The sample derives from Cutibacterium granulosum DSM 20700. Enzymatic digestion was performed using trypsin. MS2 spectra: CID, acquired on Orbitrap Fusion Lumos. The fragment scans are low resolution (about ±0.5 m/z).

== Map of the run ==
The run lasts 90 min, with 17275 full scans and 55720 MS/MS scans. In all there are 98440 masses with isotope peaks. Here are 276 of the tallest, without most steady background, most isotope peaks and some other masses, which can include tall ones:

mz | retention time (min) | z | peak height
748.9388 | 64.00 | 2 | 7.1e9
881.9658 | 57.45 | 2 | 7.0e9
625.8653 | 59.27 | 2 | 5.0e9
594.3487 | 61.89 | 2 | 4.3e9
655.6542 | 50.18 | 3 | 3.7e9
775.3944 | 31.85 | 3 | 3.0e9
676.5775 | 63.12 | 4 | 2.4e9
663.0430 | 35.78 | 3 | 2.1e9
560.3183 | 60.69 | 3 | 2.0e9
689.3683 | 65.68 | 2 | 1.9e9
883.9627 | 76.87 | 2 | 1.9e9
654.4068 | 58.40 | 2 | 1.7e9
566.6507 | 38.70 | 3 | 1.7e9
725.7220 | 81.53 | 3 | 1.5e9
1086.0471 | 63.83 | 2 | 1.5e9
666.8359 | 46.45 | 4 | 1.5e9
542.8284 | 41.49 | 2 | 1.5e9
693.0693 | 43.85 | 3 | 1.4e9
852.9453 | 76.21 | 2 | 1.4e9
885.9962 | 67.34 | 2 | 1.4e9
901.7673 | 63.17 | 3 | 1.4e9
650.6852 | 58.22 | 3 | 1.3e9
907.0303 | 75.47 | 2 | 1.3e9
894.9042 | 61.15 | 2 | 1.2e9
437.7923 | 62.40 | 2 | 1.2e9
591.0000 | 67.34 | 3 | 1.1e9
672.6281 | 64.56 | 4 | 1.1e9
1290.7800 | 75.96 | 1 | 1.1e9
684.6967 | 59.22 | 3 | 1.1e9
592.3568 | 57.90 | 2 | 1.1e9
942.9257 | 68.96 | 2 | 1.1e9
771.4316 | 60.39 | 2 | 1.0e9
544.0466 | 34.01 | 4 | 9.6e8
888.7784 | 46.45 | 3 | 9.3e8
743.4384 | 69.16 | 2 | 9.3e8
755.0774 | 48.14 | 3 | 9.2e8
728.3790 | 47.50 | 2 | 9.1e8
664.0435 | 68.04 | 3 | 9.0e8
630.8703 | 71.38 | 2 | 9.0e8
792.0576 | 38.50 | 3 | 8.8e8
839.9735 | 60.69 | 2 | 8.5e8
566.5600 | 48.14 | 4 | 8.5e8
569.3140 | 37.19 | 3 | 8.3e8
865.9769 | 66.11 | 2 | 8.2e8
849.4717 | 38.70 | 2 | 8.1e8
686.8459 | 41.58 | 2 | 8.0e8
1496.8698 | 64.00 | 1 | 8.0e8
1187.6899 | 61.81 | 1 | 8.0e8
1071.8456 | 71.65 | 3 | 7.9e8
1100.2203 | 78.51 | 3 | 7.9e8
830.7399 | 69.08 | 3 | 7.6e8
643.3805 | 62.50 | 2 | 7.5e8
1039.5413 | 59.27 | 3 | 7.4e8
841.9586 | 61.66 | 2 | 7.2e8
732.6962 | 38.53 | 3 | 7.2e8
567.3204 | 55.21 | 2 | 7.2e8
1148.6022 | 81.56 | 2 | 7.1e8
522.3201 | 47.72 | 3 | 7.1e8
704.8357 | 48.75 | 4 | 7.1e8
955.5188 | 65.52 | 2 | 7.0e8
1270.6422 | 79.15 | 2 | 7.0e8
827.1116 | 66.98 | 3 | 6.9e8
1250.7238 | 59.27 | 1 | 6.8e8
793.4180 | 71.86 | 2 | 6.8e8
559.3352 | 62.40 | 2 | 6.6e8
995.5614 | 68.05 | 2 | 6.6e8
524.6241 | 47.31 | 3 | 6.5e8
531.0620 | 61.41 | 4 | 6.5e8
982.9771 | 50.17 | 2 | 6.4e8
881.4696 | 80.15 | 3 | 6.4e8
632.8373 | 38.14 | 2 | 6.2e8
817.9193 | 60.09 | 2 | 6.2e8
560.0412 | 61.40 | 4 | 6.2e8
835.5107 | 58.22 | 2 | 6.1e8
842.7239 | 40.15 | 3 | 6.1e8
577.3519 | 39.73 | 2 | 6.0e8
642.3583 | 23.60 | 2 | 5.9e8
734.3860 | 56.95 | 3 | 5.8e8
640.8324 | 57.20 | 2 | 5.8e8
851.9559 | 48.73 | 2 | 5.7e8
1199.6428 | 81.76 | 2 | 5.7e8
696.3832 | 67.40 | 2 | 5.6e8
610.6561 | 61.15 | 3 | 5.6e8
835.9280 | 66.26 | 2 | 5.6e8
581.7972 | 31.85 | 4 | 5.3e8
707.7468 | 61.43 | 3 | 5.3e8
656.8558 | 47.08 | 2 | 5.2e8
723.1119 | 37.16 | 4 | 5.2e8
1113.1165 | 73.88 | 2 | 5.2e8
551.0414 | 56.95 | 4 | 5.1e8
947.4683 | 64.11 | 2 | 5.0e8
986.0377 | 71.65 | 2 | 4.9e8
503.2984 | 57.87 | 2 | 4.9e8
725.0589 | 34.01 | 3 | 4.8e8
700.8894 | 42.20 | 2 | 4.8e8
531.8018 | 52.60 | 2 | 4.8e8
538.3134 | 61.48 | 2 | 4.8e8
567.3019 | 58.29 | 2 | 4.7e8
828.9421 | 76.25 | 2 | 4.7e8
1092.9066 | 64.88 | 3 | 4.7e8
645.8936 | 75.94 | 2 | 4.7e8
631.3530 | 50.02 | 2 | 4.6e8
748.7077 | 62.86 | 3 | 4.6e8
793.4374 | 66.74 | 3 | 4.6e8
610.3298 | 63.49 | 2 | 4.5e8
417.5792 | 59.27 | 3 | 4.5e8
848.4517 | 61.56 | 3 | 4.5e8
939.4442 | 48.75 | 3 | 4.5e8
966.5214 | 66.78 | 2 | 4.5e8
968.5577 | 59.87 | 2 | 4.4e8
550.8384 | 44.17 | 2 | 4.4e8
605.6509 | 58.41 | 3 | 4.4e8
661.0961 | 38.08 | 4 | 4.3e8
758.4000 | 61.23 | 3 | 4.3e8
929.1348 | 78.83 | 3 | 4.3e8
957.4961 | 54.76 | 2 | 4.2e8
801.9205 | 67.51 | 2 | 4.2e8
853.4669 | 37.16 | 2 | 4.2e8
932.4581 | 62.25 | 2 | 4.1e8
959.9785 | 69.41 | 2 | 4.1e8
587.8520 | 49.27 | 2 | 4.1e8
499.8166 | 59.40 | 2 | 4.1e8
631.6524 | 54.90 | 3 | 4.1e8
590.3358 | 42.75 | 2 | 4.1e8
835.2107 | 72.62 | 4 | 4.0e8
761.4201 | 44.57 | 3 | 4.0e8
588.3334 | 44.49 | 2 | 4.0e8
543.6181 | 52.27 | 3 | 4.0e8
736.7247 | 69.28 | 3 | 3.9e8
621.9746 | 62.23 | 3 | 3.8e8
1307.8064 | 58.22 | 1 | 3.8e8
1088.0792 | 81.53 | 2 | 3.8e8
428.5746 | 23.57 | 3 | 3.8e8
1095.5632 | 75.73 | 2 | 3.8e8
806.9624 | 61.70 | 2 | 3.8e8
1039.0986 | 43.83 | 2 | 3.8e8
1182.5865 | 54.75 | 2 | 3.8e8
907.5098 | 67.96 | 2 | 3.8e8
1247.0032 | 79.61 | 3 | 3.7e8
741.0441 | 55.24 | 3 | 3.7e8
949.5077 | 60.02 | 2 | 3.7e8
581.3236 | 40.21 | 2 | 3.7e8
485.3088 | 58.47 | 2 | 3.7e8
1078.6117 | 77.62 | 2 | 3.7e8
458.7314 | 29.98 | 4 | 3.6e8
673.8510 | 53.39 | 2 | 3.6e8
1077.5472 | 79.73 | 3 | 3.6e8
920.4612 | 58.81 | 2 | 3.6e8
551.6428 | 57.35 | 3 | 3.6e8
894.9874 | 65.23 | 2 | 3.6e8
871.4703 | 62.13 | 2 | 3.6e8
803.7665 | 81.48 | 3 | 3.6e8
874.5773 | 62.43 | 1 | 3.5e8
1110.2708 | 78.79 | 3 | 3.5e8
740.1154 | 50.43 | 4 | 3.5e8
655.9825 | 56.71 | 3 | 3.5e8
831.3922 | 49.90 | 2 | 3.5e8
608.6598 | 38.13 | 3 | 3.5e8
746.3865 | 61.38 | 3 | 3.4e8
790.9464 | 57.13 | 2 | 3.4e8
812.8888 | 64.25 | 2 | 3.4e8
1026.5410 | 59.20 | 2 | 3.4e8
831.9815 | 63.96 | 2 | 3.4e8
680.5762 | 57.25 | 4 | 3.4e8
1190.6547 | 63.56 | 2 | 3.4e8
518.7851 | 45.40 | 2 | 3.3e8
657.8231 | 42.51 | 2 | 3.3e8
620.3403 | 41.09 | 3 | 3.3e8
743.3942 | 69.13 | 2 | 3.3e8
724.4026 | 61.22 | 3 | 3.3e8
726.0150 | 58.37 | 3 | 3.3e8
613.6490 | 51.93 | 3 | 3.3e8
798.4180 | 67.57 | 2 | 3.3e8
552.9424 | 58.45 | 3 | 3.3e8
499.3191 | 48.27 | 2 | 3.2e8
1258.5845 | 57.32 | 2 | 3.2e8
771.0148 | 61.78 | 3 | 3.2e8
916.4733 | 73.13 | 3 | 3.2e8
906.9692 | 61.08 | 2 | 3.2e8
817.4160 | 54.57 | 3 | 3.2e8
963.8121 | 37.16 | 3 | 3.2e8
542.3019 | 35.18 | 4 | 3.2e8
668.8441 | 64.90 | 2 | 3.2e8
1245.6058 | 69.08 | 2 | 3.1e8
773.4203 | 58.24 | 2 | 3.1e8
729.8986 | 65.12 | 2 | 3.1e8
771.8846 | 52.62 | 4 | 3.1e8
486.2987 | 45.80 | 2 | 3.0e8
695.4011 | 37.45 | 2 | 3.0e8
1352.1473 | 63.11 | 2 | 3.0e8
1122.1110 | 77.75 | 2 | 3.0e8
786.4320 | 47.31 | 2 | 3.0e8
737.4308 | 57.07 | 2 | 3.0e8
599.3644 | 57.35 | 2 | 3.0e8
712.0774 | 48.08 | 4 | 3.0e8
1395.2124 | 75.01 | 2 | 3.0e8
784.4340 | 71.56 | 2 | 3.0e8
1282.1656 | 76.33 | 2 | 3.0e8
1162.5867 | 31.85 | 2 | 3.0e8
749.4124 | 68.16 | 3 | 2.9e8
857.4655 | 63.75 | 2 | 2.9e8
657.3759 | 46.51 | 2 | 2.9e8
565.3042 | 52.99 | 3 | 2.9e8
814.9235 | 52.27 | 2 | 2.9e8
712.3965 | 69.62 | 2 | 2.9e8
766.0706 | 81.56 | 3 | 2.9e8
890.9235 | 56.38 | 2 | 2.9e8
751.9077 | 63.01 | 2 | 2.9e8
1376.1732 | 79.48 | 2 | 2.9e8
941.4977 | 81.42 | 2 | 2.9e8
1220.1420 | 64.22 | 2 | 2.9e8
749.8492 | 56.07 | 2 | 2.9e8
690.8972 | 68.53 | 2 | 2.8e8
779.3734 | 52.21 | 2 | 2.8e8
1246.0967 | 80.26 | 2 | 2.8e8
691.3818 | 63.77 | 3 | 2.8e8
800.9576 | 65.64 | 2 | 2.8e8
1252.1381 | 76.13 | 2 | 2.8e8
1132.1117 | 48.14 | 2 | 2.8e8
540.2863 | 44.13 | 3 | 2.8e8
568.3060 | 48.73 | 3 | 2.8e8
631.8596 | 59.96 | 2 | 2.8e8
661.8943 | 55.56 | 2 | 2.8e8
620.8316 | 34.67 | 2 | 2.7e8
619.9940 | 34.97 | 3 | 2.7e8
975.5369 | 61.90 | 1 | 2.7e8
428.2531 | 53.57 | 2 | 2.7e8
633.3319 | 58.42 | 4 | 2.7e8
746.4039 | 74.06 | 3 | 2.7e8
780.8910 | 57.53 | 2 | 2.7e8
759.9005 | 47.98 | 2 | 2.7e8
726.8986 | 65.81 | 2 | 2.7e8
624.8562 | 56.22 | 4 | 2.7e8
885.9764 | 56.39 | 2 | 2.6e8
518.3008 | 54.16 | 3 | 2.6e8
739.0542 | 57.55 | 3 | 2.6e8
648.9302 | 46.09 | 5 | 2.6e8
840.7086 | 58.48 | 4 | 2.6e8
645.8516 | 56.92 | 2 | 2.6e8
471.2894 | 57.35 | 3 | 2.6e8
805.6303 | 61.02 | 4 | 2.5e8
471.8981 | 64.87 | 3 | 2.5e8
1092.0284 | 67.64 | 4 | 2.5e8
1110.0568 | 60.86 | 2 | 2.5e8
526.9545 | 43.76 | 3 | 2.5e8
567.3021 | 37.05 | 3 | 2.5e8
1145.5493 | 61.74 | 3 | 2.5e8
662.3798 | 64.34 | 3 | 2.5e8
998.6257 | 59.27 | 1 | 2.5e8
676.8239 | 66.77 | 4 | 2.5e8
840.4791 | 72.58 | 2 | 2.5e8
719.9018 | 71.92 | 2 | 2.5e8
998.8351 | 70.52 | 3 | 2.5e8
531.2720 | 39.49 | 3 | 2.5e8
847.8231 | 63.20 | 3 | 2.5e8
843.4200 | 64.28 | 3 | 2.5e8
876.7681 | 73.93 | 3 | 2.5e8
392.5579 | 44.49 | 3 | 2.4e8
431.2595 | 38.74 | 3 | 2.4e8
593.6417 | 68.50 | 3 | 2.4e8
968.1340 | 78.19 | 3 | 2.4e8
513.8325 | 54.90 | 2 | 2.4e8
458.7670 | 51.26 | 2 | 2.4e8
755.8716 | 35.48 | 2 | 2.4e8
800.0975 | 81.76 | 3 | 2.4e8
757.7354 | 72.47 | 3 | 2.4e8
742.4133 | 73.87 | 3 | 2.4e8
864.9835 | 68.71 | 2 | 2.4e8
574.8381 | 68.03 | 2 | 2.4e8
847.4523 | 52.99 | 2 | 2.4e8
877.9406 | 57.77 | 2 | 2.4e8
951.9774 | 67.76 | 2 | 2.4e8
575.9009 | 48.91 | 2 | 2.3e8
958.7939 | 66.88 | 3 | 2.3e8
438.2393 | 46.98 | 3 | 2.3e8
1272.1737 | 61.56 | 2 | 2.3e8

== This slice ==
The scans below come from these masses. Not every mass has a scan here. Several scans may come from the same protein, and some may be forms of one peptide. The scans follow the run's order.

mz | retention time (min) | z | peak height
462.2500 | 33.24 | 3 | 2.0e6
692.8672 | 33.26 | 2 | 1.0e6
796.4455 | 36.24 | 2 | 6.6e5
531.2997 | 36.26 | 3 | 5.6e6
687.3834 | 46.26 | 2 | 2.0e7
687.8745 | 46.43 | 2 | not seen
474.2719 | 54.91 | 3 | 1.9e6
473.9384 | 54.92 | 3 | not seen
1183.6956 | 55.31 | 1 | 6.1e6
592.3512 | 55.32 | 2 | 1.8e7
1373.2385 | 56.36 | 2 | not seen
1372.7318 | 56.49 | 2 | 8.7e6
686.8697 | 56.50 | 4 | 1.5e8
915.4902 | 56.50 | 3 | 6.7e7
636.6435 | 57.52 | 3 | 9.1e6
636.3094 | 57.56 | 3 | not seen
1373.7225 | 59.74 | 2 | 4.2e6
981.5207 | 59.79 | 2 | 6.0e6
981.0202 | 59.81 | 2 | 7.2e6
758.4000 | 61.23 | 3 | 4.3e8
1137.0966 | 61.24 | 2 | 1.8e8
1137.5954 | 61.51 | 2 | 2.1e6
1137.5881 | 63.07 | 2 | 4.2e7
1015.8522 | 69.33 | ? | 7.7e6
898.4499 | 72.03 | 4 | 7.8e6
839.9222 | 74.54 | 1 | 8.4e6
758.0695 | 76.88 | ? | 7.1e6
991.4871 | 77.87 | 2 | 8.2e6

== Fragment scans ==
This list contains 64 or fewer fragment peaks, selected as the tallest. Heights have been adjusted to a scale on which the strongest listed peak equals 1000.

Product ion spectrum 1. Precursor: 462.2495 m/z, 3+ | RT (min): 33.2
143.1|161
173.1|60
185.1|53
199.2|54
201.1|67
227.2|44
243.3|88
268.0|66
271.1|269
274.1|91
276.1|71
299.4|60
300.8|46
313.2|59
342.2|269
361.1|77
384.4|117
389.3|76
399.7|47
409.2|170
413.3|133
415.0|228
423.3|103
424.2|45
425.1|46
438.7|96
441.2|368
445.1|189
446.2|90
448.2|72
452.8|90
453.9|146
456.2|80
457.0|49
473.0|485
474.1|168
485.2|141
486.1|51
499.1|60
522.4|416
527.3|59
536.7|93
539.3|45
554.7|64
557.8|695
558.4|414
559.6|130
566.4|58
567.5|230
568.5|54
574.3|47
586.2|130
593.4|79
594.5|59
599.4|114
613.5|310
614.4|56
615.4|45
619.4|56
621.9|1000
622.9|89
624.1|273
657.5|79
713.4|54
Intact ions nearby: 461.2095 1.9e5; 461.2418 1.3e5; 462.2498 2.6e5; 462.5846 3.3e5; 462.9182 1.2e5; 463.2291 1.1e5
Peak annotations: y(3)+ +TLR at 389.3; y(5)+ +FG at 593.4; y(8)++ +VDH at 473.0; y(9)++ +V at 522.4; y(10)++ +A at 557.8; y(11)++ +Q at 621.9; y(12)++ +A at 657.5; y(12)+++ at 438.7; b(2)+ +AA at 143.1; b(4)+ +QA at 342.2; b(5)+ +V at 441.2; a(3)+ at 243.3; a(5)+ at 413.3; y(7)++ or b(5)-H2O+ at 423.3
Suggested sequence: AAQAVVDHFGTLR (firm)
From: DNA integrity scanning protein DisA (L860_00460, A0A9X5LUP5)

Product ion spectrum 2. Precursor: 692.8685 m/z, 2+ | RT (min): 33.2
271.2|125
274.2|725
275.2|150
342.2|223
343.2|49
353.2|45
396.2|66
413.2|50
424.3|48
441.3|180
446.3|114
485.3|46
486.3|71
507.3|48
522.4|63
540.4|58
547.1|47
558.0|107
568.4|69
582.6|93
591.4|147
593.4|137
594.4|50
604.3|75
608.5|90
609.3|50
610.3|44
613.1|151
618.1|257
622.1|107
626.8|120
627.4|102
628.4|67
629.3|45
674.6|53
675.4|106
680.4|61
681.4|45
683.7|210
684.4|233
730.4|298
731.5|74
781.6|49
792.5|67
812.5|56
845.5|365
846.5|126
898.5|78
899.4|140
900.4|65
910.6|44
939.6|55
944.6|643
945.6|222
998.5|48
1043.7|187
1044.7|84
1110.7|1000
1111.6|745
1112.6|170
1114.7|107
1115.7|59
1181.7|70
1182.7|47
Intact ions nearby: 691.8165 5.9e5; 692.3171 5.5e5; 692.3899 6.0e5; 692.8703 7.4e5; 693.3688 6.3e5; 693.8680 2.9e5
The same neutral mass as scan 1, in a different charge state and at about the same time. Recurring here: scan 1's b(4)+, b(5)+, y(5)+, y(10)++ and y(11)++.
Peak annotations: y(4)+ at 446.3; y(5)+ +F at 593.4; y(6)+ +H at 730.4; y(7)+ +D at 845.5; y(8)+ +V at 944.6; y(9)+ +V at 1043.7; y(10)+ +A at 1114.7; y(10)++ at 558.0; y(11)++ +Q at 622.1; b(3)+ +AAQ at 271.2; b(4)+ +A at 342.2; b(5)+ +V at 441.3; b(6)+ +V at 540.4; b(8)+ +DH at 792.5; b(9)+ +F at 939.6; b(5)-NH3+ at 424.3; a(5)+ at 413.2; a(7)+ at 627.4; y(5)+ iso1 at 594.4; y(6)+ iso1 at 731.5; y(7)+ iso1 at 846.5; y(8)+ iso1 at 945.6; y(9)+ iso1 at 1044.7; y(10)+ iso1 at 1115.7
Suggested sequence: AAQAVVDHFGTLR (firm)
From: DNA integrity scanning protein DisA (L860_00460, A0A9X5LUP5)

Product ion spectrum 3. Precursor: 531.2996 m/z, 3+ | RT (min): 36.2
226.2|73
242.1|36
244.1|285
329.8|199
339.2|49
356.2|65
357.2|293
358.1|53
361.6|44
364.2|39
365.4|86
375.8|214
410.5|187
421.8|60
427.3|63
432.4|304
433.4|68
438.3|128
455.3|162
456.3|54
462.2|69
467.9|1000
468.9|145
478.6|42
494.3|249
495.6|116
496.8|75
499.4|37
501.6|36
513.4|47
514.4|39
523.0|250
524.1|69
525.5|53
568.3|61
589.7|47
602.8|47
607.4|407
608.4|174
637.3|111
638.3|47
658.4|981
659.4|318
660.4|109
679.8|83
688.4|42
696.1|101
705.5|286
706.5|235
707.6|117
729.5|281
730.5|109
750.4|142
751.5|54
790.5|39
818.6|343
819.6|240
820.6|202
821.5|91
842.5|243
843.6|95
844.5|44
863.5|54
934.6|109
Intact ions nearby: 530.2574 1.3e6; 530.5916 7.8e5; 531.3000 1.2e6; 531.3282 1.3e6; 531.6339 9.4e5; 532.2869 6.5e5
Peak annotations: y(4)+ at 462.2; y(6)+ +PV at 658.4; y(6)++ at 329.8; y(7)+ +A at 729.5; y(7)++ at 365.4; y(8)+ +L at 842.5; y(8)++ at 421.8; y(9)++ +I at 478.6; b(5)+ at 637.3; b(6)+ +I at 750.4; b(6)++ at 375.8; b(7)+ +L at 863.5; b(7)++ at 432.4; b(8)+ +A at 934.6; b(8)++ at 467.9; b(5)+ iso1 at 638.3; y(6)+ iso1 at 659.4; y(7)+ iso1 at 730.5; b(6)+ iso1 at 751.5; y(8)+ iso1 at 843.6
Suggested sequence: DHRDIILAPVVSEK (good)
From: Large ribosomal subunit protein uL23 (rplW, U1ETM8)

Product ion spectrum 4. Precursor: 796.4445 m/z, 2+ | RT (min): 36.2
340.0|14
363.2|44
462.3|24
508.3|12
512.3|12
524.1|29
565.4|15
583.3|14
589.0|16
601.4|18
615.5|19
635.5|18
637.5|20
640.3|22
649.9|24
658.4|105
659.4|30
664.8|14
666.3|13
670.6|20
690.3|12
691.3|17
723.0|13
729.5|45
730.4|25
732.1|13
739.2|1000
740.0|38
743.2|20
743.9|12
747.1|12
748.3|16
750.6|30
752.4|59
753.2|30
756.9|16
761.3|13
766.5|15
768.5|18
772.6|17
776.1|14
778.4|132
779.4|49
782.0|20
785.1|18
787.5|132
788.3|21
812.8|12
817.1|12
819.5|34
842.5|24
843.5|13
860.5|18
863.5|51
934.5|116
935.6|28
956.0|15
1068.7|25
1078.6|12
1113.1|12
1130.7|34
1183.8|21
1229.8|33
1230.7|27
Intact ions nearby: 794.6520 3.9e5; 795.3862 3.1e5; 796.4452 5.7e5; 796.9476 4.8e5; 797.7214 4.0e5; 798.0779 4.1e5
The same neutral mass as scan 3, at another charge and at about the same time. Recurring here: that scan's b(7)+, b(8)+, y(4)+, y(6)+, y(7)+ and y(8)+.
Peak annotations: y(3)+ +SEK at 363.2; y(4)+ +V at 462.3; y(6)+ +PV at 658.4; y(7)+ +A at 729.5; y(8)+ +L at 842.5; y(10)+ +II at 1068.7; y(11)+ +D at 1183.8; y(12)++ +R at 670.6; y(13)++ +H at 739.2; b(4)+ at 524.1; b(7)+ +IIL at 863.5; b(8)+ +A at 934.5; b(10)+ +PV at 1130.7; b(11)+ +V at 1229.8; y(6)-H2O+ at 640.3; parent-H2O++ at 787.5; y(6)+ iso1 at 659.4; y(7)+ iso1 at 730.4; y(8)+ iso1 at 843.5; b(8)+ iso1 at 935.6; b(11)+ iso1 at 1230.7
Suggested sequence: DHRDIILAPVVSEK (firm)
From: Large ribosomal subunit protein uL23 (rplW, U1ETM8)

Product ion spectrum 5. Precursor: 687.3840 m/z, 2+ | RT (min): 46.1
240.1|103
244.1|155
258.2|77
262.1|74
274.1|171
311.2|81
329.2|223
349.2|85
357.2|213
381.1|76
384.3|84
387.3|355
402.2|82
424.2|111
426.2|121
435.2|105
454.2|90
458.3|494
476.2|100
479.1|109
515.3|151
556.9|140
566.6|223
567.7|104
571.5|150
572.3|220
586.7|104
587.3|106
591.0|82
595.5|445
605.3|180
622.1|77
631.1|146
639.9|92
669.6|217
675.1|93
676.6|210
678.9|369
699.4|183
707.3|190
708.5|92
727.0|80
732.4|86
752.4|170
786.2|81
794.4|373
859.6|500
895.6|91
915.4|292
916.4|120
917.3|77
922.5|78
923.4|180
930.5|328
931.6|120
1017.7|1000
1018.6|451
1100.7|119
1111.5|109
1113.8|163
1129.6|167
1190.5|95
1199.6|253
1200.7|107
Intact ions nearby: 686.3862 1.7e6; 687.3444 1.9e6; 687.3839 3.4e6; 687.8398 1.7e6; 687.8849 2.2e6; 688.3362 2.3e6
Peak annotations: y(2)+ +VR at 274.1; y(3)+ +L at 387.3; y(4)+ +A at 458.3; y(5)+ +I at 571.5; y(6)+ +Q at 699.4; y(7)+ +C(+57.02) at 859.6; y(8)+ +A at 930.5; y(9)+ +S at 1017.7; y(11)++ +GV at 587.3; y(12)++ +S at 631.1; b(3)+ +LSG at 258.2; b(4)+ +V at 357.2; b(6)+ +SA at 515.3; b(11)+ at 1100.7; b(12)+ +V at 1199.6; y(12)-H2O++ at 622.1; b(3)-H2O+ at 240.1; b(5)-H2O+ at 426.2; a(4)+ at 329.2; parent-H2O++ at 678.9; y(8)+ iso1 at 931.6; y(9)+ iso1 at 1018.6; b(12)+ iso1 at 1200.7
Suggested sequence: LSGVSAC(+57.02)QIALVR (firm)
From: DNA polymerase III subunit epsilon (L860_04350, A0A9X5LVI1)

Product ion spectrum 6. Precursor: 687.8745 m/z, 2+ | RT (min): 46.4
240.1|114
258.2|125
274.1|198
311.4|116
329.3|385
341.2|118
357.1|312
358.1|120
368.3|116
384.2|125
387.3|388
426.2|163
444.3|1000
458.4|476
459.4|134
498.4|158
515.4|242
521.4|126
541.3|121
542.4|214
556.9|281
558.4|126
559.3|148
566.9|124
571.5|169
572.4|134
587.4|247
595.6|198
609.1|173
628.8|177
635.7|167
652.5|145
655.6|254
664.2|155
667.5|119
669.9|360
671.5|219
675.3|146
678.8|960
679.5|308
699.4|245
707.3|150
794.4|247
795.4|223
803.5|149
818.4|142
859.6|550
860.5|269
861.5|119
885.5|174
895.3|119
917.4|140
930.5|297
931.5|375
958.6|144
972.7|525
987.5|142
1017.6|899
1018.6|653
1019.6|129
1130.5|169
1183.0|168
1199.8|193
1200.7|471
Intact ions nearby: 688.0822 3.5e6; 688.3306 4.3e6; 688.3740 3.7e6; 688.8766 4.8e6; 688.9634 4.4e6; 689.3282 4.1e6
Peak annotations: y(3)+ +LVR at 387.3; y(4)+ +A at 458.4; y(5)+ +I at 571.5; y(6)+ +Q at 699.4; y(7)+ +C(+57.02) at 859.6; y(8)+ +A at 930.5; y(9)+ +S at 1017.6; y(11)++ +GV at 587.4; b(3)+ +LSG at 258.2; b(4)+ +V at 357.1; b(5)+ +S at 444.3; b(6)+ +A at 515.4; b(7)+ +C(+57.02) at 675.3; b(8)+ +Q at 803.5; b(10)+ +IA at 987.5; b(12)+ +LV at 1199.8; b(3)-H2O+ at 240.1; b(5)-H2O+ at 426.2; a(4)+ at 329.3; parent-H2O++ at 678.8; y(4)+ iso1 at 459.4; y(7)+ iso1 at 860.5; y(9)+ iso1 at 1018.6
Suggested sequence: LSGVSAC(+57.02)QIALVR as its M+1 isotope (tentative); alternatively LSGVSAC(+57.02)Q(+0.98)IALVR (speculative)
From: DNA polymerase III subunit epsilon (L860_04350, A0A9X5LVI1), if the peptide is right

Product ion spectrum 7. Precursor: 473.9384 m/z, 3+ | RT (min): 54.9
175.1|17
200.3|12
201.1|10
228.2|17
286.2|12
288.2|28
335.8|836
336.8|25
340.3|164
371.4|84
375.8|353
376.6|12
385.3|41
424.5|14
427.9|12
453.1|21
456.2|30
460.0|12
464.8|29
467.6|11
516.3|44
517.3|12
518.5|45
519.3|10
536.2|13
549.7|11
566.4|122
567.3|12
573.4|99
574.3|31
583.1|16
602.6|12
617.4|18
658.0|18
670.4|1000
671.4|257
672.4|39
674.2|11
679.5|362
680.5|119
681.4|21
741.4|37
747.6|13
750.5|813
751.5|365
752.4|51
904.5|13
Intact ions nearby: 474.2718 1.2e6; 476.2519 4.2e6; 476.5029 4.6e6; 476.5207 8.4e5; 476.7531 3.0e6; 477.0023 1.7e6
Peak annotations: y(2)+ +IR at 288.2; y(3)+ +P at 385.3; y(4)+ +M at 516.3; y(5)+ +G at 573.4; y(6)+ +P at 670.4; y(6)++ at 335.8; y(7)+ +A at 741.4; y(7)++ at 371.4; b(5)+ at 566.4; b(6)+ +L at 679.5; b(6)++ at 340.3; b(7)+ +A at 750.5; b(7)++ at 375.8; b(9)+ +PG at 904.5; b(10)++ +M at 518.5; y(4)+ iso1 at 517.3; b(5)+ iso1 at 567.3; y(5)+ iso1 at 574.3; y(6)+ iso1 at 671.4; b(6)+ iso1 at 680.5; b(7)+ iso1 at 751.5
Suggested sequence: HLMAILAPGMPIR (firm)
From: DNA integrity scanning protein DisA (L860_00460, A0A9X5LUP5)

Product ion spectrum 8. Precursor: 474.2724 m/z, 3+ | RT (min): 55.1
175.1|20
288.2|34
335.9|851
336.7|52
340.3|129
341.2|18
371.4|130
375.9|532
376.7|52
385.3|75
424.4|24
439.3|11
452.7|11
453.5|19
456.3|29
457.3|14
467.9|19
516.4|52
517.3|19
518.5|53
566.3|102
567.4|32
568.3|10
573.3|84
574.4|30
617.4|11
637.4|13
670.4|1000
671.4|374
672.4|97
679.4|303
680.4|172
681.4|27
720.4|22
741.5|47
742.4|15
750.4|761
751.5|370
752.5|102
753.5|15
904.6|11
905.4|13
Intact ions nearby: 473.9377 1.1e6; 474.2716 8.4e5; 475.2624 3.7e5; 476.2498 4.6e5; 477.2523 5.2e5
Peak annotations: y(2)+ +IR at 288.2; y(3)+ +P at 385.3; y(4)+ +M at 516.4; y(5)+ +G at 573.3; y(6)+ +P at 670.4; y(6)++ at 335.9; y(7)+ +A at 741.5; y(7)++ at 371.4; b(5)+ at 566.3; b(6)+ +L at 679.4; b(6)++ at 340.3; b(7)+ +A at 750.4; b(7)++ at 375.9; b(8)++ +P at 424.4; b(10)++ +GM at 518.5; y(4)+ iso1 at 517.3; b(5)+ iso1 at 567.4; y(5)+ iso1 at 574.4; y(6)+ iso1 at 671.4; b(6)+ iso1 at 680.4; y(7)+ iso1 at 742.4; b(7)+ iso1 at 751.5
Suggested sequence: HLMAILAPGMPIR as its M+1 isotope (firm)
From: DNA integrity scanning protein DisA (L860_00460, A0A9X5LUP5)

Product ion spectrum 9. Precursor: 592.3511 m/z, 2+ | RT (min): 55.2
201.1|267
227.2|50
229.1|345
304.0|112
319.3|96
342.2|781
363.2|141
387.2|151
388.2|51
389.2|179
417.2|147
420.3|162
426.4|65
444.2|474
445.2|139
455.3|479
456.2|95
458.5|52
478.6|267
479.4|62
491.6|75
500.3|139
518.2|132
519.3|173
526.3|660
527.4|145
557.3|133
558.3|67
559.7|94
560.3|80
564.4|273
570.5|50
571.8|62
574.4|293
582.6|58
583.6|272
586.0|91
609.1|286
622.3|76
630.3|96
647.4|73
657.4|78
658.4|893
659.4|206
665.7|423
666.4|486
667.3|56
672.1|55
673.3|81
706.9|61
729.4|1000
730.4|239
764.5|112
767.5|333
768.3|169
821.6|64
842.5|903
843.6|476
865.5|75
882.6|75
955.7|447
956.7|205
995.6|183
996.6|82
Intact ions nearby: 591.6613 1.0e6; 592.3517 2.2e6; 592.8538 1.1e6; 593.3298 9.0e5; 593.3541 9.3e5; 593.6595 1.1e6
Relative to scan 4, this peptide measures about 408.19 Da lighter. The peaks in common include scan 4's y(3)+, y(6)+, y(7)+ and y(8)+. Moved by the same mass: that scan's b(7)+ to 455.3 (b(4)+ here), b(8)+ to 526.3 (b(5)+ here), b(11)+ to 821.6 (b(8)+ here).
Peak annotations: y(3)+ +SEK at 363.2; y(6)+ +PVV at 658.4; y(7)+ +A at 729.4; y(8)+ +L at 842.5; y(9)+ +I at 955.7; y(9)++ at 478.6; b(2)+ +DI at 229.1; b(3)+ +I at 342.2; b(4)+ +L at 455.3; b(5)+ +A at 526.3; b(8)+ +PVV at 821.6; y(4)-H2O+ at 444.2; a(2)+ at 201.1; parent-H2O++ at 583.6; b(4)+ iso1 at 456.2; b(5)+ iso1 at 527.4; y(6)+ iso1 at 659.4; y(7)+ iso1 at 730.4; y(8)+ iso1 at 843.6; y(9)+ iso1 at 956.7
Suggested sequence: DIILAPVVSEK (firm)
From: Large ribosomal subunit protein uL23 (rplW, U1ETM8)

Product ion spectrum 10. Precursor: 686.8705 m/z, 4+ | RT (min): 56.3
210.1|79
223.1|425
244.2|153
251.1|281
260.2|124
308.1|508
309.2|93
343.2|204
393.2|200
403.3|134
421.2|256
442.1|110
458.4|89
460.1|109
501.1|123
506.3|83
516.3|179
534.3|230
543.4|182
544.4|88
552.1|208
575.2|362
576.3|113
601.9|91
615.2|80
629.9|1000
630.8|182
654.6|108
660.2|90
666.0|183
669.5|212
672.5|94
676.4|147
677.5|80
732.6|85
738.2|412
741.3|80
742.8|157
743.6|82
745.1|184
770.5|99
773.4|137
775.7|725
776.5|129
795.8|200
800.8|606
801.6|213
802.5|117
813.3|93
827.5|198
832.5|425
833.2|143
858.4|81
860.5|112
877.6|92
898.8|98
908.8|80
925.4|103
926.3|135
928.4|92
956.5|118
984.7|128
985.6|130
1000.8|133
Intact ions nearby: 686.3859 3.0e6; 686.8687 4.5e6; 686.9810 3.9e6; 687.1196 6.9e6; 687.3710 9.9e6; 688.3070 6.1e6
Peak annotations: y(2)+ +IK at 260.2; y(6)+ at 732.6; y(13)++ at 745.1; y(14)++ +T at 795.8; y(17)++ +NTY at 984.7; y(20)+++ +LDQ at 775.7; y(22)+++ +GL at 832.5; b(2)+ +SY at 251.1; b(3)+ +G at 308.1; b(4)+ +L at 421.2; b(5)+ +L at 534.3; b(4)-H2O+ at 403.3; b(5)-H2O+ at 516.3; a(2)+ at 223.1
Suggested sequence: SYGLLDQNTYTFLVKPTANKTEIK (good)
From: Large ribosomal subunit protein uL23 (rplW, U1ETM8)

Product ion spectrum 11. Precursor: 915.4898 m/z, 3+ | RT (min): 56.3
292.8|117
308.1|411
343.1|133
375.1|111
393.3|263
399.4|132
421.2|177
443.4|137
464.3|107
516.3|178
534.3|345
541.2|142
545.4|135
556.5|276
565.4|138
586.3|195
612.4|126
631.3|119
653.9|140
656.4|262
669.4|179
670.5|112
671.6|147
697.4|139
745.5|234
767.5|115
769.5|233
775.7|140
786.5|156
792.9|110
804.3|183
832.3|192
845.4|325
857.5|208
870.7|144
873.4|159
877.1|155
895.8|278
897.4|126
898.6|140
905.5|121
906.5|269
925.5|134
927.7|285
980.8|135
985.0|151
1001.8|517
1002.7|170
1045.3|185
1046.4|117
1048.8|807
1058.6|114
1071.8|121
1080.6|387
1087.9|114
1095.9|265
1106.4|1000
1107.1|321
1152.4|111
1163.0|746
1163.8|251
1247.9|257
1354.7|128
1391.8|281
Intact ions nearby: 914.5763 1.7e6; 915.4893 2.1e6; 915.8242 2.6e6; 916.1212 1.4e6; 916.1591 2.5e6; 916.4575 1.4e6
Same neutral mass as scan 10, at another charge and at about the same time. Shared peaks include that scan's b(3)+, b(4)+, b(5)+, y(17)++, y(20)+++ and y(22)+++.
Peak annotations: y(9)+ at 1001.8; y(10)++ +K at 565.4; y(12)++ +LV at 671.6; y(15)++ +YTF at 877.1; y(16)++ +T at 927.7; y(17)++ +N at 985.0; y(18)++ +Q at 1048.8; y(19)++ +D at 1106.4; y(20)++ +L at 1163.0; y(20)+++ at 775.7; y(22)++ +GL at 1247.9; y(22)+++ at 832.3; b(3)+ +SYG at 308.1; b(4)+ +L at 421.2; b(5)+ +L at 534.3; b(5)-H2O+ at 516.3; b(6)-H2O+ at 631.3; b(8)-H2O+ at 873.4; y(9)+ iso1 at 1002.7
Suggested sequence: SYGLLDQNTYTFLVKPTANKTEIK (good)
From: Large ribosomal subunit protein uL23 (rplW, U1ETM8)

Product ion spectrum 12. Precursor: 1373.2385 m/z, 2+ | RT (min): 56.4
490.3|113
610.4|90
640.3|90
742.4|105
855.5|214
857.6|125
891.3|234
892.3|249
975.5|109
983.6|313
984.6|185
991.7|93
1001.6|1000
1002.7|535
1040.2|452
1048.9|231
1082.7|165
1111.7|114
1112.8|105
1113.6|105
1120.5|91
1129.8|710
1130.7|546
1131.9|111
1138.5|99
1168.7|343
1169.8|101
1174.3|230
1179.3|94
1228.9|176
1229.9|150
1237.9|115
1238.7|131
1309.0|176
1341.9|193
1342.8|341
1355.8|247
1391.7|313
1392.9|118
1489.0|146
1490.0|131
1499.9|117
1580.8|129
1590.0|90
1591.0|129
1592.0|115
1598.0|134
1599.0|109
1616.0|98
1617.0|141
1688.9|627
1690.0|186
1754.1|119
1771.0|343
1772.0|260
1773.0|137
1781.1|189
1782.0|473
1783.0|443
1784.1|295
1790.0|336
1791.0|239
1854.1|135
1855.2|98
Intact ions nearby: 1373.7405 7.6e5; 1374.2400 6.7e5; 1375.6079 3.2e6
Peak annotations: y(4)+ at 490.3; y(9)+ at 1001.6; y(10)+ +K at 1129.8; y(11)+ +V at 1228.9; y(12)+ +L at 1341.9; y(13)+ +F at 1489.0; y(14)+ +T at 1590.0; y(16)+ +TY at 1854.1; y(18)++ +QN at 1048.9; b(8)+ at 891.3; b(14)+ at 1616.0; y(9)-H2O+ at 983.6; y(10)-H2O+ at 1111.7; b(9)-NH3+ at 975.5; b(10)-NH3+ at 1138.5; b(11)-H2O+ at 1238.7; b(14)-H2O+ at 1598.0; y(9)-H2O+ iso1 at 984.6; y(9)+ iso1 at 1002.7; y(10)+ iso1 at 1130.7; y(11)+ iso1 at 1229.9; y(13)+ iso1 at 1490.0; b(14)-H2O+ iso1 at 1599.0; y(16)+ iso1 at 1855.2
Suggested sequence: SYGLLDQNTYTFLVKPTANKTEIK as its M+1 isotope (good)
From: Large ribosomal subunit protein uL23 (rplW, U1ETM8)

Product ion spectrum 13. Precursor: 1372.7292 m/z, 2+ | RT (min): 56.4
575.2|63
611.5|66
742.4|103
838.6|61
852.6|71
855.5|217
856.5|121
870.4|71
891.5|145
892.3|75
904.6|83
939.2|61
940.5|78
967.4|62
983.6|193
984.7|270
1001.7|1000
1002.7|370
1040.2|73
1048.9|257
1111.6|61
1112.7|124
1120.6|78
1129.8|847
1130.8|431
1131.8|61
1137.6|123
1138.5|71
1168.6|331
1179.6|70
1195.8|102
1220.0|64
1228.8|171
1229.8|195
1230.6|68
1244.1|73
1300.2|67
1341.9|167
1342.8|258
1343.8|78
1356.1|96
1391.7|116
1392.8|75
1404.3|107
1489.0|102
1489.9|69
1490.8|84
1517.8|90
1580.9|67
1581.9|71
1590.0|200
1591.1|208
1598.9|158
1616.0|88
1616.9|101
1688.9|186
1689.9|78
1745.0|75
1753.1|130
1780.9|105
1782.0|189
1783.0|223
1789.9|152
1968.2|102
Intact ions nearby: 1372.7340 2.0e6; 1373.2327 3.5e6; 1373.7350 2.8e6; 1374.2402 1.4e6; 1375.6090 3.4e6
Peak annotations: y(8)+ at 904.6; y(9)+ +P at 1001.7; y(10)+ +K at 1129.8; y(11)+ +V at 1228.8; y(12)+ +L at 1341.9; y(13)+ +F at 1489.0; y(14)+ +T at 1590.0; y(15)+ +Y at 1753.1; y(17)+ +NT at 1968.2; y(18)++ +Q at 1048.9; b(8)+ at 891.5; b(14)+ at 1616.0; y(9)-H2O+ at 983.6; y(10)-NH3+ at 1112.7; b(10)-H2O+ at 1137.6; b(14)-NH3+ at 1598.9; y(9)-NH3+ or y(17)++ at 984.7; y(9)+ iso1 at 1002.7; y(10)+ iso1 at 1130.8; y(13)+ iso1 at 1489.9; y(14)+ iso1 at 1591.1; b(14)+ iso1 at 1616.9
Suggested sequence: SYGLLDQNTYTFLVKPTANKTEIK (good)
From: Large ribosomal subunit protein uL23 (rplW, U1ETM8)

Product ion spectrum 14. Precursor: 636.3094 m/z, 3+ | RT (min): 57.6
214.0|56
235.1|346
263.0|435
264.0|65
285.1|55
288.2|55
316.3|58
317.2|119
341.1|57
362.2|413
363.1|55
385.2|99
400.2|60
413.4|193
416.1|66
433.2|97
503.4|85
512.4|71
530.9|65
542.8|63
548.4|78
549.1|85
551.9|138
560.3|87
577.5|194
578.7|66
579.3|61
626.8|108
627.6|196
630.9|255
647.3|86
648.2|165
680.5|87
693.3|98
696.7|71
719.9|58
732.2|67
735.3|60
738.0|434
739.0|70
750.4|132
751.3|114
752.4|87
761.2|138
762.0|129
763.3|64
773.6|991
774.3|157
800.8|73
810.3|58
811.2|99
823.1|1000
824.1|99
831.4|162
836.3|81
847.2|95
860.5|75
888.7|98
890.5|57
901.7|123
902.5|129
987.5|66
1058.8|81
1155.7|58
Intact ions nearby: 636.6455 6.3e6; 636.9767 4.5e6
Peak annotations: y(5)+ at 579.3; y(6)+ +N at 693.3; y(8)+ +AH at 901.7; y(11)++ +PVY at 630.9; y(12)++ +V at 680.5; y(13)++ +D at 738.0; y(14)++ +A at 773.6; y(15)++ +V at 823.1; y(15)+++ at 549.1; b(2)+ +DF at 263.0; b(3)+ +V at 362.2; b(4)+ +A at 433.2; b(5)+ +D at 548.4; b(6)+ +V at 647.3; b(8)-H2O++ at 413.4; a(2)+ at 235.1; b(3)+ iso1 at 363.1
Suggested sequence: DFVADVPVYAHNAAFDR (firm)
From: DNA polymerase III subunit epsilon (L860_04350, A0A9X5LVI1)

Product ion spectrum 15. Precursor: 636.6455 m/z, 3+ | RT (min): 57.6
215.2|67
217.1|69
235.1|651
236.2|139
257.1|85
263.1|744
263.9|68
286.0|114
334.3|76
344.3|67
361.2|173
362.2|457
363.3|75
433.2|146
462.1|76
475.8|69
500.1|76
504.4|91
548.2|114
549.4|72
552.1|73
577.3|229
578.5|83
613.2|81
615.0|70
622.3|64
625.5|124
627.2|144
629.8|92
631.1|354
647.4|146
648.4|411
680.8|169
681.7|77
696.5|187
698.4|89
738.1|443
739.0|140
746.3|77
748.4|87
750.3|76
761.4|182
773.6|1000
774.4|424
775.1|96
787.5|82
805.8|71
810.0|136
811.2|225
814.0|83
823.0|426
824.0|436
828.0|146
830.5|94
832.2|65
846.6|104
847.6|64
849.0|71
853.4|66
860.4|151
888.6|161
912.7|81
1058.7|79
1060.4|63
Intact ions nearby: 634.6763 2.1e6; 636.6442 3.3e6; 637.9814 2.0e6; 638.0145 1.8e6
Peak annotations: y(7)+ at 830.5; y(11)++ at 631.1; y(12)++ +V at 680.8; y(13)++ +D at 738.1; y(14)++ +A at 773.6; y(15)++ +V at 823.0; b(2)+ +DF at 263.1; b(3)+ +V at 362.2; b(4)+ +A at 433.2; b(5)+ +D at 548.2; b(6)+ +V at 647.4; y(15)-H2O++ at 814.0; b(3)-H2O+ at 344.3; a(2)+ at 235.1; a(3)+ at 334.3; b(3)+ iso1 at 363.3
Suggested sequence: DFVADVPVYAHNAAFDR as its M+1 isotope (fair)
From: DNA polymerase III subunit epsilon (L860_04350, A0A9X5LVI1), if the peptide is right

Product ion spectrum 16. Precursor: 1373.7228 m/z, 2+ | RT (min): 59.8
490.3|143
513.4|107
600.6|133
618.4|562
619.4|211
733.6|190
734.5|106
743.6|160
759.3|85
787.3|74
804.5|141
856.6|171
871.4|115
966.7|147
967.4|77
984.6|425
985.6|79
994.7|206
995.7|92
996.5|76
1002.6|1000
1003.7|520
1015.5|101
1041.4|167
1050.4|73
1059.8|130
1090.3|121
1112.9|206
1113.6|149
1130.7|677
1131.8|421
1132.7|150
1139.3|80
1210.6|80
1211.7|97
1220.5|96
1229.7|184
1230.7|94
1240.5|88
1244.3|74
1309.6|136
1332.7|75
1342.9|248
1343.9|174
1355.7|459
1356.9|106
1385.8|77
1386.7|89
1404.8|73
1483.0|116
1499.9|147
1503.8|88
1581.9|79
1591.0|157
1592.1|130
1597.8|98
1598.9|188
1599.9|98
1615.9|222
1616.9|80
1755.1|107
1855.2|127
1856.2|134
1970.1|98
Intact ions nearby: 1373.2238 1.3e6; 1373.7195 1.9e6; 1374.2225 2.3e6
Peak annotations: y(4)+ at 490.3; y(5)+ +K at 618.4; y(6)+ +N(+0.98) at 733.6; y(7)+ +A at 804.5; y(9)+ +PT at 1002.6; y(10)+ +K at 1130.7; y(12)+ +LV at 1342.9; y(14)+ +TF at 1591.0; y(16)+ +TY at 1855.2; y(17)+ +N(+0.98) at 1970.1; y(21)++ at 1220.5; b(12)+ at 1404.8; b(22)++ at 1244.3; y(9)-H2O+ at 984.6; y(10)-NH3+ at 1113.6; b(12)-H2O+ at 1386.7; b(13)-H2O+ at 1499.9; b(14)-H2O+ at 1598.9; a(11)+ or y(11)+ at 1229.7; y(5)+ iso1 at 619.4; y(6)+ iso1 at 734.5; y(9)+ iso1 at 1003.7; y(10)+ iso1 at 1131.8; y(12)+ iso1 at 1343.9; y(14)+ iso1 at 1592.1; b(14)-H2O+ iso1 at 1599.9; y(16)+ iso1 at 1856.2
Suggested sequence: SYGLLDQN(+0.98)TYTFLVKPTAN(+0.98)KTEIK (fair); alternatively SYGLLDQ(+0.98)NTYTFLVKPTAN(+0.98)KTEIK (speculative); alternatively SYGLLDQNTYTFLVKPTAN(+0.98)KTEIK as its M+1 isotope (speculative)
From: Large ribosomal subunit protein uL23 (rplW, U1ETM8)

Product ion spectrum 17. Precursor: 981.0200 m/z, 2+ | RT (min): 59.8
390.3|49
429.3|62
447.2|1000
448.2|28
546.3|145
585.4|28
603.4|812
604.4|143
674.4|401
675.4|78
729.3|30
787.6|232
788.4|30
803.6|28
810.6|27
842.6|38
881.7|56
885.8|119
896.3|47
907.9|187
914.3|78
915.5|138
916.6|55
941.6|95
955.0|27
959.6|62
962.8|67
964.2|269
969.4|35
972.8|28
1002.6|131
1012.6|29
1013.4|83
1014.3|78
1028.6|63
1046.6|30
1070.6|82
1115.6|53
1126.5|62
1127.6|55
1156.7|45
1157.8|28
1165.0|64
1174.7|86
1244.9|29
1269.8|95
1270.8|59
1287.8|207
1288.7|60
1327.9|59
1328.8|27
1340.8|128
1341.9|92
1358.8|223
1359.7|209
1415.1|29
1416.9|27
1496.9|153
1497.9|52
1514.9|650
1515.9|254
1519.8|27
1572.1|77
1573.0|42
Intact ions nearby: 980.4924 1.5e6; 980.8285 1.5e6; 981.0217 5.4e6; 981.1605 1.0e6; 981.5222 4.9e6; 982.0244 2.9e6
Peak annotations: y(3)+ +SQR at 390.3; y(4)+ +G at 447.2; y(5)+ +V at 546.3; y(6)+ +G at 603.4; y(7)+ +A at 674.4; y(8)+ +I at 787.6; y(9)+ +Q at 915.5; y(10)+ +S at 1002.6; y(11)+ +L at 1115.6; y(15)+ at 1519.8; b(10)+ at 959.6; b(11)+ +S at 1046.6; b(12)+ +Q at 1174.7; b(13)+ +I at 1287.8; b(14)+ +A at 1358.8; b(16)+ +GV at 1514.9; y(4)-H2O+ at 429.3; y(6)-H2O+ at 585.4; b(10)-H2O+ at 941.6; b(11)-H2O+ at 1028.6; b(12)-H2O+ at 1156.7; b(13)-H2O+ at 1269.8; b(14)-H2O+ at 1340.8; b(16)-H2O+ at 1496.9; y(4)+ iso1 at 448.2; y(6)+ iso1 at 604.4; y(7)+ iso1 at 675.4; y(8)+ iso1 at 788.4; y(9)+ iso1 at 916.6; b(12)-H2O+ iso1 at 1157.8; b(13)+ iso1 at 1288.7; b(14)-H2O+ iso1 at 1341.9; b(14)+ iso1 at 1359.7; b(16)+ iso1 at 1515.9
Suggested sequence: SIVAASTSELSQIAGVGSQR (firm)
From: DNA integrity scanning protein DisA (L860_00460, A0A9X5LUP5)

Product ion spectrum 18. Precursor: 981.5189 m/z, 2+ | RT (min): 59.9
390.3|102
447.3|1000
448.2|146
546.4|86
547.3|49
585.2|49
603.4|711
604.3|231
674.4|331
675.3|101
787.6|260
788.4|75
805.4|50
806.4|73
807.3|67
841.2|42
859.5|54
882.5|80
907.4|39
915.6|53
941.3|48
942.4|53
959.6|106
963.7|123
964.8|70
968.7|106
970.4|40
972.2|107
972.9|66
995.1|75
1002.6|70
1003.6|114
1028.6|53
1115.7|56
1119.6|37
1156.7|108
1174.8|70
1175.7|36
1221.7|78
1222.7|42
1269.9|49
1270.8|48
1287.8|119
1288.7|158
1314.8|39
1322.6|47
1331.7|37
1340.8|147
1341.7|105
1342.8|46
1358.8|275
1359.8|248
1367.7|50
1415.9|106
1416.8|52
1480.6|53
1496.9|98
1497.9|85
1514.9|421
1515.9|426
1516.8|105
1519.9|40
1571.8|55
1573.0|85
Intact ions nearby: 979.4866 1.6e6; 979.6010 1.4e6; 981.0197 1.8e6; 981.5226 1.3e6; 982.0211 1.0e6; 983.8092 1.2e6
Peak annotations: y(3)+ +SQR at 390.3; y(4)+ +G at 447.3; y(5)+ +V at 546.4; y(6)+ +G at 603.4; y(7)+ +A at 674.4; y(8)+ +I at 787.6; y(9)+ +Q at 915.6; y(10)+ +S at 1002.6; y(11)+ +L at 1115.7; y(13)+ +SE at 1331.7; y(15)+ +ST at 1519.9; b(10)+ at 959.6; b(12)+ +SQ at 1174.8; b(13)+ +I at 1287.8; b(14)+ +A at 1358.8; b(15)+ +G at 1415.9; b(16)+ +V at 1514.9; b(17)+ +G at 1571.8; y(13)-NH3+ at 1314.8; b(11)-H2O+ at 1028.6; b(12)-H2O+ at 1156.7; b(13)-H2O+ at 1269.9; b(14)-H2O+ at 1340.8; b(16)-H2O+ at 1496.9; parent-H2O++ at 972.2; y(4)+ iso1 at 448.2; y(6)+ iso1 at 604.3; y(7)+ iso1 at 675.3; y(8)+ iso1 at 788.4; b(12)+ iso1 at 1175.7; b(14)+ iso1 at 1359.8; b(15)+ iso1 at 1416.8; b(16)+ iso1 at 1515.9
Suggested sequence: SIVAASTSELSQIAGVGSQR as its M+1 isotope (firm)
From: DNA integrity scanning protein DisA (L860_00460, A0A9X5LUP5)

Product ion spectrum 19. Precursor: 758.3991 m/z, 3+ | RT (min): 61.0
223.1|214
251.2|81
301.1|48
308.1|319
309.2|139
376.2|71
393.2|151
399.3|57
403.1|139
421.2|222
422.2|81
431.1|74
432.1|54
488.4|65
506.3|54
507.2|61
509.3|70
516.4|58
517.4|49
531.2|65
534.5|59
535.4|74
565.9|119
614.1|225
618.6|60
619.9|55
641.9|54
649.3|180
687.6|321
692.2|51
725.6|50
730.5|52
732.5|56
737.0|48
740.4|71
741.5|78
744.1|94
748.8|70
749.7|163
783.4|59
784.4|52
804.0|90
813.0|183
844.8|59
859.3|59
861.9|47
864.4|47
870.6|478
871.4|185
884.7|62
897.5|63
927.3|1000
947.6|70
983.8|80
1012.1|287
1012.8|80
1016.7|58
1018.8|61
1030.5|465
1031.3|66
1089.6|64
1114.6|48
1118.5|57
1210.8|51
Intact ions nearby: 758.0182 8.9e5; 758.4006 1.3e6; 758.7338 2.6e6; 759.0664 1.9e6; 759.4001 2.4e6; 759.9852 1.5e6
Relative to scan 11, the neutral mass is about 471.27 Da lighter. The peaks in common include that scan's b(3)+ and b(4)+. Moved by the same mass, divided by the ion's charge: scan 11's y(17)++ to 748.8 (y(13)++ here), y(18)++ to 813.0 (y(14)++ here), y(20)++ to 927.3 (y(16)++ here), y(22)++ to 1012.1 (y(18)++ here).
Peak annotations: y(8)+ at 870.6; y(13)++ at 748.8; y(14)++ +Q at 813.0; y(16)++ +LD at 927.3; y(18)++ +GL at 1012.1; b(2)+ +SY at 251.2; b(3)+ +G at 308.1; b(4)+ +L at 421.2; b(6)+ +LD at 649.3; y(14)-H2O++ at 804.0; b(4)-H2O+ at 403.1; b(5)-H2O+ at 516.4; b(11)-H2O++ at 619.9; a(2)+ at 223.1; a(4)+ at 393.2; a(5)+ at 506.3; b(4)+ iso1 at 422.2; y(8)+ iso1 at 871.4
Suggested sequence: SYGLLDQNTYTFLVKPTANK (firm)
From: Large ribosomal subunit protein uL23 (rplW, U1ETM8)

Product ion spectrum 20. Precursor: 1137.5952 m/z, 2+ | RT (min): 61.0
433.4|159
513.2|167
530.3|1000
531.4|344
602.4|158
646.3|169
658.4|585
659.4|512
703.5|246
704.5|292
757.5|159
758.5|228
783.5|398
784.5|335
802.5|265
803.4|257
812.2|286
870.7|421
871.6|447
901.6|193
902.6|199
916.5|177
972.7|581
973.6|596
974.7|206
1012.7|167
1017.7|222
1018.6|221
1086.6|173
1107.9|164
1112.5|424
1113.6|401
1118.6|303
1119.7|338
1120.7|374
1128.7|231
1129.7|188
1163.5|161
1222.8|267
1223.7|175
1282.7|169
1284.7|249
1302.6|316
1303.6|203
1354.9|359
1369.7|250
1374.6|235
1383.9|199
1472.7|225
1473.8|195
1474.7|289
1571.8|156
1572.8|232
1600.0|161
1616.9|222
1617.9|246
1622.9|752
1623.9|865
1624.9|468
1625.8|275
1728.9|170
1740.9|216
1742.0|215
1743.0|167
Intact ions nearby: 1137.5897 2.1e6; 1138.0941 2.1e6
Compared with scan 13, the neutral mass is about 470.27 Da lighter. Shifted by that mass: scan 13's y(11)+ to 758.5 (y(7)+ here), y(12)+ to 871.6 (y(8)+ here), y(14)+ to 1119.7 (y(10)+ here), y(15)+ to 1282.7 (y(11)+ here).
Peak annotations: y(7)+ at 758.5; y(8)+ +L at 871.6; y(10)+ +TF at 1119.7; y(11)+ +Y at 1282.7; y(12)+ +T at 1383.9; y(15)+ +DQN at 1740.9; y(18)++ +GLL at 1012.7; y(5)-H2O+ at 513.2; parent-H2O++ at 1128.7; y(15)+ iso1 at 1742.0
Suggested sequence: SYGLLDQNTYTFLVKPTAN(+0.98)K (fair); alternatively SYGLLDQN(+0.98)TYTFLVKPTANK (speculative)
From: Large ribosomal subunit protein uL23 (rplW, U1ETM8)

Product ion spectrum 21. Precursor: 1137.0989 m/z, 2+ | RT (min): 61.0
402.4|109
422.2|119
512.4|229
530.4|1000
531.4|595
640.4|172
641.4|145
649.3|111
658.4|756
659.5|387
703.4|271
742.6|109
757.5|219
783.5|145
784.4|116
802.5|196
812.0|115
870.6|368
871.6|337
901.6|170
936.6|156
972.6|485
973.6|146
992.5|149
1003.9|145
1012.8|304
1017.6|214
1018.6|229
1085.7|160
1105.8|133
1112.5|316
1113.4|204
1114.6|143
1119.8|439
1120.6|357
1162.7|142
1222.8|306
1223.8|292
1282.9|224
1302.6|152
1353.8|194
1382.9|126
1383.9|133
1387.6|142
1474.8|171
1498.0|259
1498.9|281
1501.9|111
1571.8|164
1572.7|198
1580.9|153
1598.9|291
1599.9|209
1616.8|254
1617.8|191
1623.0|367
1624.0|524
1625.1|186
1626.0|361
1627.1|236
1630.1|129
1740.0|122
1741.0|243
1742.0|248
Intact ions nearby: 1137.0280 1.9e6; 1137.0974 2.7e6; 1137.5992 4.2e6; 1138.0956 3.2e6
Compared with scan 13, this peptide measures about 471.26 Da lighter. Moved by the same mass: scan 13's y(9)+ to 530.4 (y(5)+ here), y(10)+ to 658.4 (y(6)+ here), y(11)+ to 757.5 (y(7)+ here), y(12)+ to 870.6 (y(8)+ here), y(13)+ to 1017.6 (y(9)+ here).
Peak annotations: y(5)+ at 530.4; y(6)+ +K at 658.4; y(7)+ +V at 757.5; y(8)+ +L at 870.6; y(9)+ +F at 1017.6; y(12)+ +TYT at 1382.9; y(15)+ +DQN at 1740.0; b(6)+ at 649.3; b(9)+ +QNT at 992.5; y(5)-H2O+ at 512.4; y(6)-H2O+ at 640.4; b(13)-H2O+ at 1498.9; b(14)-NH3+ at 1598.9; y(6)+ iso1 at 659.5; y(12)+ iso1 at 1383.9; b(14)-NH3+ iso1 at 1599.9
Suggested sequence: SYGLLDQNTYTFLVKPTANK (good)
From: Large ribosomal subunit protein uL23 (rplW, U1ETM8)

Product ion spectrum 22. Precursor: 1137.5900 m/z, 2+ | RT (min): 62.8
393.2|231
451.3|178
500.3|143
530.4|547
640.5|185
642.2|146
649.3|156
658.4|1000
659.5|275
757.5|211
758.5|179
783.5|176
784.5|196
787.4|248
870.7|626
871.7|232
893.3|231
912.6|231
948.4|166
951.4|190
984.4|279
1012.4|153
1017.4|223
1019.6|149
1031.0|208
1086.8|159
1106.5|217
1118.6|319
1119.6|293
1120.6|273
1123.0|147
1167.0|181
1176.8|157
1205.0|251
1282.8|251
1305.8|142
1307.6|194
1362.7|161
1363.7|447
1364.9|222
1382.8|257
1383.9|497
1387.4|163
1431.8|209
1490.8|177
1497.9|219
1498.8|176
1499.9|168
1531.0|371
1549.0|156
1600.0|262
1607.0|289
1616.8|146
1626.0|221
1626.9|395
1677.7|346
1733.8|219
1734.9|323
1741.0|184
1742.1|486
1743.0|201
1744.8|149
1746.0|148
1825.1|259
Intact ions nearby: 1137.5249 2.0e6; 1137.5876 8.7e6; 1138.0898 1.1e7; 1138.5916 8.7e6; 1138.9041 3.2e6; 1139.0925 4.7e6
Compared with scan 21, the neutral mass is about 0.98 Da heavier. Shared peaks include that scan's b(6)+, y(5)+, y(6)+, y(7)+, y(8)+ and y(12)+.
Peak annotations: y(5)+ at 530.4; y(6)+ +K at 658.4; y(7)+ +V at 757.5; y(8)+ +L at 870.7; y(10)+ +TF at 1118.6; y(12)+ +TY at 1382.8; y(13)+ +N(+0.98) at 1497.9; y(14)+ +Q at 1626.0; y(15)+ +D at 1741.0; b(6)+ at 649.3; b(14)+ at 1616.8; b(15)+ +K at 1744.8; y(6)-H2O+ at 640.5; a(4)+ at 393.2; y(6)+ iso1 at 659.5; y(8)+ iso1 at 871.7; y(13)+ iso1 at 1498.8; b(15)+ iso1 at 1746.0
Suggested sequence: SYGLLDQN(+0.98)TYTFLVKPTANK (fair)
From: Large ribosomal subunit protein uL23 (rplW, U1ETM8), if the peptide is right

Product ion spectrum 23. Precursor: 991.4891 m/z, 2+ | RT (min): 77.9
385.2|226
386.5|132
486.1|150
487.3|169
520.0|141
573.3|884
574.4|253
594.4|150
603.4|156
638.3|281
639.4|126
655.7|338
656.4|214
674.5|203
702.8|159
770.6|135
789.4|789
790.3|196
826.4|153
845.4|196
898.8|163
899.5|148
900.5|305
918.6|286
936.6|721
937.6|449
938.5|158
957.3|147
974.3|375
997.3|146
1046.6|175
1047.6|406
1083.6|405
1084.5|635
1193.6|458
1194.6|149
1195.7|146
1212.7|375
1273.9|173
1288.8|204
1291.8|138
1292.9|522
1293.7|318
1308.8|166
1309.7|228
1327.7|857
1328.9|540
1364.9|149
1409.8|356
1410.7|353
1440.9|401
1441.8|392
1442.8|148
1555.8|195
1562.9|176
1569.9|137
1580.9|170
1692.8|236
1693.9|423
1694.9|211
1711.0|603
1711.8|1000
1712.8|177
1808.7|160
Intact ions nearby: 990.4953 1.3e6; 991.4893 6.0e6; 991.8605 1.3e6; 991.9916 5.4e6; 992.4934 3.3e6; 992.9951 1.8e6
Peak annotations: y(3)+ +LPR at 385.2; y(5)+ +ST at 573.3; y(6)+ +T at 674.5; y(7)+ +D at 789.4; y(8)+ +F at 936.6; y(9)+ +F at 1083.6; y(10)+ +E at 1212.7; y(11)+ +D at 1327.7; y(12)+ +L at 1440.9; b(7)+ at 770.6; b(8)+ +E at 899.5; b(9)+ +F at 1046.6; b(10)+ +F at 1193.6; b(11)+ +D at 1308.8; b(12)+ +T at 1409.8; b(15)+ +STL at 1711.0; y(8)-H2O+ at 918.6; y(11)-H2O+ at 1309.7; b(6)-NH3+ at 638.3; b(11)-NH3+ at 1291.8; b(15)-H2O+ at 1692.8; b(15)-NH3+ at 1693.9; y(5)+ iso1 at 574.4; b(6)-NH3+ iso1 at 639.4; y(7)+ iso1 at 790.3; y(8)+ iso1 at 937.6; b(10)+ iso1 at 1194.6; b(12)+ iso1 at 1410.7; y(12)+ iso1 at 1441.8; b(15)-NH3+ iso1 at 1694.9
Suggested sequence: GVWAQLDEFFDTSTLPR (firm)
From: DNA polymerase III subunit epsilon (L860_04350, A0A9X5LVI1)

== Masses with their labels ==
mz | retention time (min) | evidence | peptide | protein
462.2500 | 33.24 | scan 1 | AAQAVVDHFGTLR | DNA integrity scanning protein DisA (A0A9X5LUP5)
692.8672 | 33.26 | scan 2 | AAQAVVDHFGTLR | DNA integrity scanning protein DisA (A0A9X5LUP5)
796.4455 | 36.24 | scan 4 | DHRDIILAPVVSEK | rplW
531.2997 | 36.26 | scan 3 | DHRDIILAPVVSEK | rplW
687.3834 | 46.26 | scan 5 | LSGVSAC(+57.02)QIALVR | DNA polymerase III subunit epsilon (A0A9X5LVI1)
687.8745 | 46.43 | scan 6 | LSGVSAC(+57.02)QIALVR as its M+1 isotope (uncertain) | DNA polymerase III subunit epsilon (A0A9X5LVI1), if the peptide is right
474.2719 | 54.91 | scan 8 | HLMAILAPGMPIR as its M+1 isotope | DNA integrity scanning protein DisA (A0A9X5LUP5)
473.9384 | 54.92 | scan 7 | HLMAILAPGMPIR | DNA integrity scanning protein DisA (A0A9X5LUP5)
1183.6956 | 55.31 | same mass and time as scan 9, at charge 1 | DIILAPVVSEK | rplW
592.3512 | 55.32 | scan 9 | DIILAPVVSEK | rplW
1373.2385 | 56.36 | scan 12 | SYGLLDQNTYTFLVKPTANKTEIK as its M+1 isotope | rplW
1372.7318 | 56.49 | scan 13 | SYGLLDQNTYTFLVKPTANKTEIK | rplW
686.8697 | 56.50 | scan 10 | SYGLLDQNTYTFLVKPTANKTEIK | rplW
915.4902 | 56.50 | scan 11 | SYGLLDQNTYTFLVKPTANKTEIK | rplW
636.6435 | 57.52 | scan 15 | DFVADVPVYAHNAAFDR as its M+1 isotope (uncertain) | DNA polymerase III subunit epsilon (A0A9X5LVI1), if the peptide is right
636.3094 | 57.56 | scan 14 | DFVADVPVYAHNAAFDR | DNA polymerase III subunit epsilon (A0A9X5LVI1)
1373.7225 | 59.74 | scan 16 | SYGLLDQN(+0.98)TYTFLVKPTAN(+0.98)KTEIK (modification uncertain) | rplW
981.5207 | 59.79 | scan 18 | SIVAASTSELSQIAGVGSQR as its M+1 isotope | DNA integrity scanning protein DisA (A0A9X5LUP5)
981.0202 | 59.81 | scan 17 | SIVAASTSELSQIAGVGSQR | DNA integrity scanning protein DisA (A0A9X5LUP5)
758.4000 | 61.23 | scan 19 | SYGLLDQNTYTFLVKPTANK | rplW
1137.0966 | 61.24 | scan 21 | SYGLLDQNTYTFLVKPTANK | rplW
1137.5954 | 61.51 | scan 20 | SYGLLDQNTYTFLVKPTAN(+0.98)K (uncertain) | rplW
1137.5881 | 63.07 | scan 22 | SYGLLDQN(+0.98)TYTFLVKPTANK (uncertain) | rplW, if the peptide is right
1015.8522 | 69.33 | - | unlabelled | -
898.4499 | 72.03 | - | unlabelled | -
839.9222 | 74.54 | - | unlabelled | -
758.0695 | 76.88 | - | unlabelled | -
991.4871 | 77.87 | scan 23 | GVWAQLDEFFDTSTLPR | DNA polymerase III subunit epsilon (A0A9X5LVI1)

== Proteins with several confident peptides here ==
- Scans 1, 2, 7, 8, 17 and 18: 3 peptides of DNA integrity scanning protein DisA (L860_00460, A0A9X5LUP5). These scans cover residues 17-29 and 309-341 of its 362 residues.
- Scans 3, 4, 9, 10, 11, 12, 13, 16, 19, 20 and 21: 4 peptides of Large ribosomal subunit protein uL23 (rplW, U1ETM8). These scans cover residues 8-45 of its 102 residues. Scan 22 may belong here too.
- Scans 5, 14 and 23: 3 peptides of DNA polymerase III subunit epsilon (L860_04350, A0A9X5LVI1). These scans cover residues 25-37 and 88-121 of its 184 residues. Scans 6 and 15 may belong here too.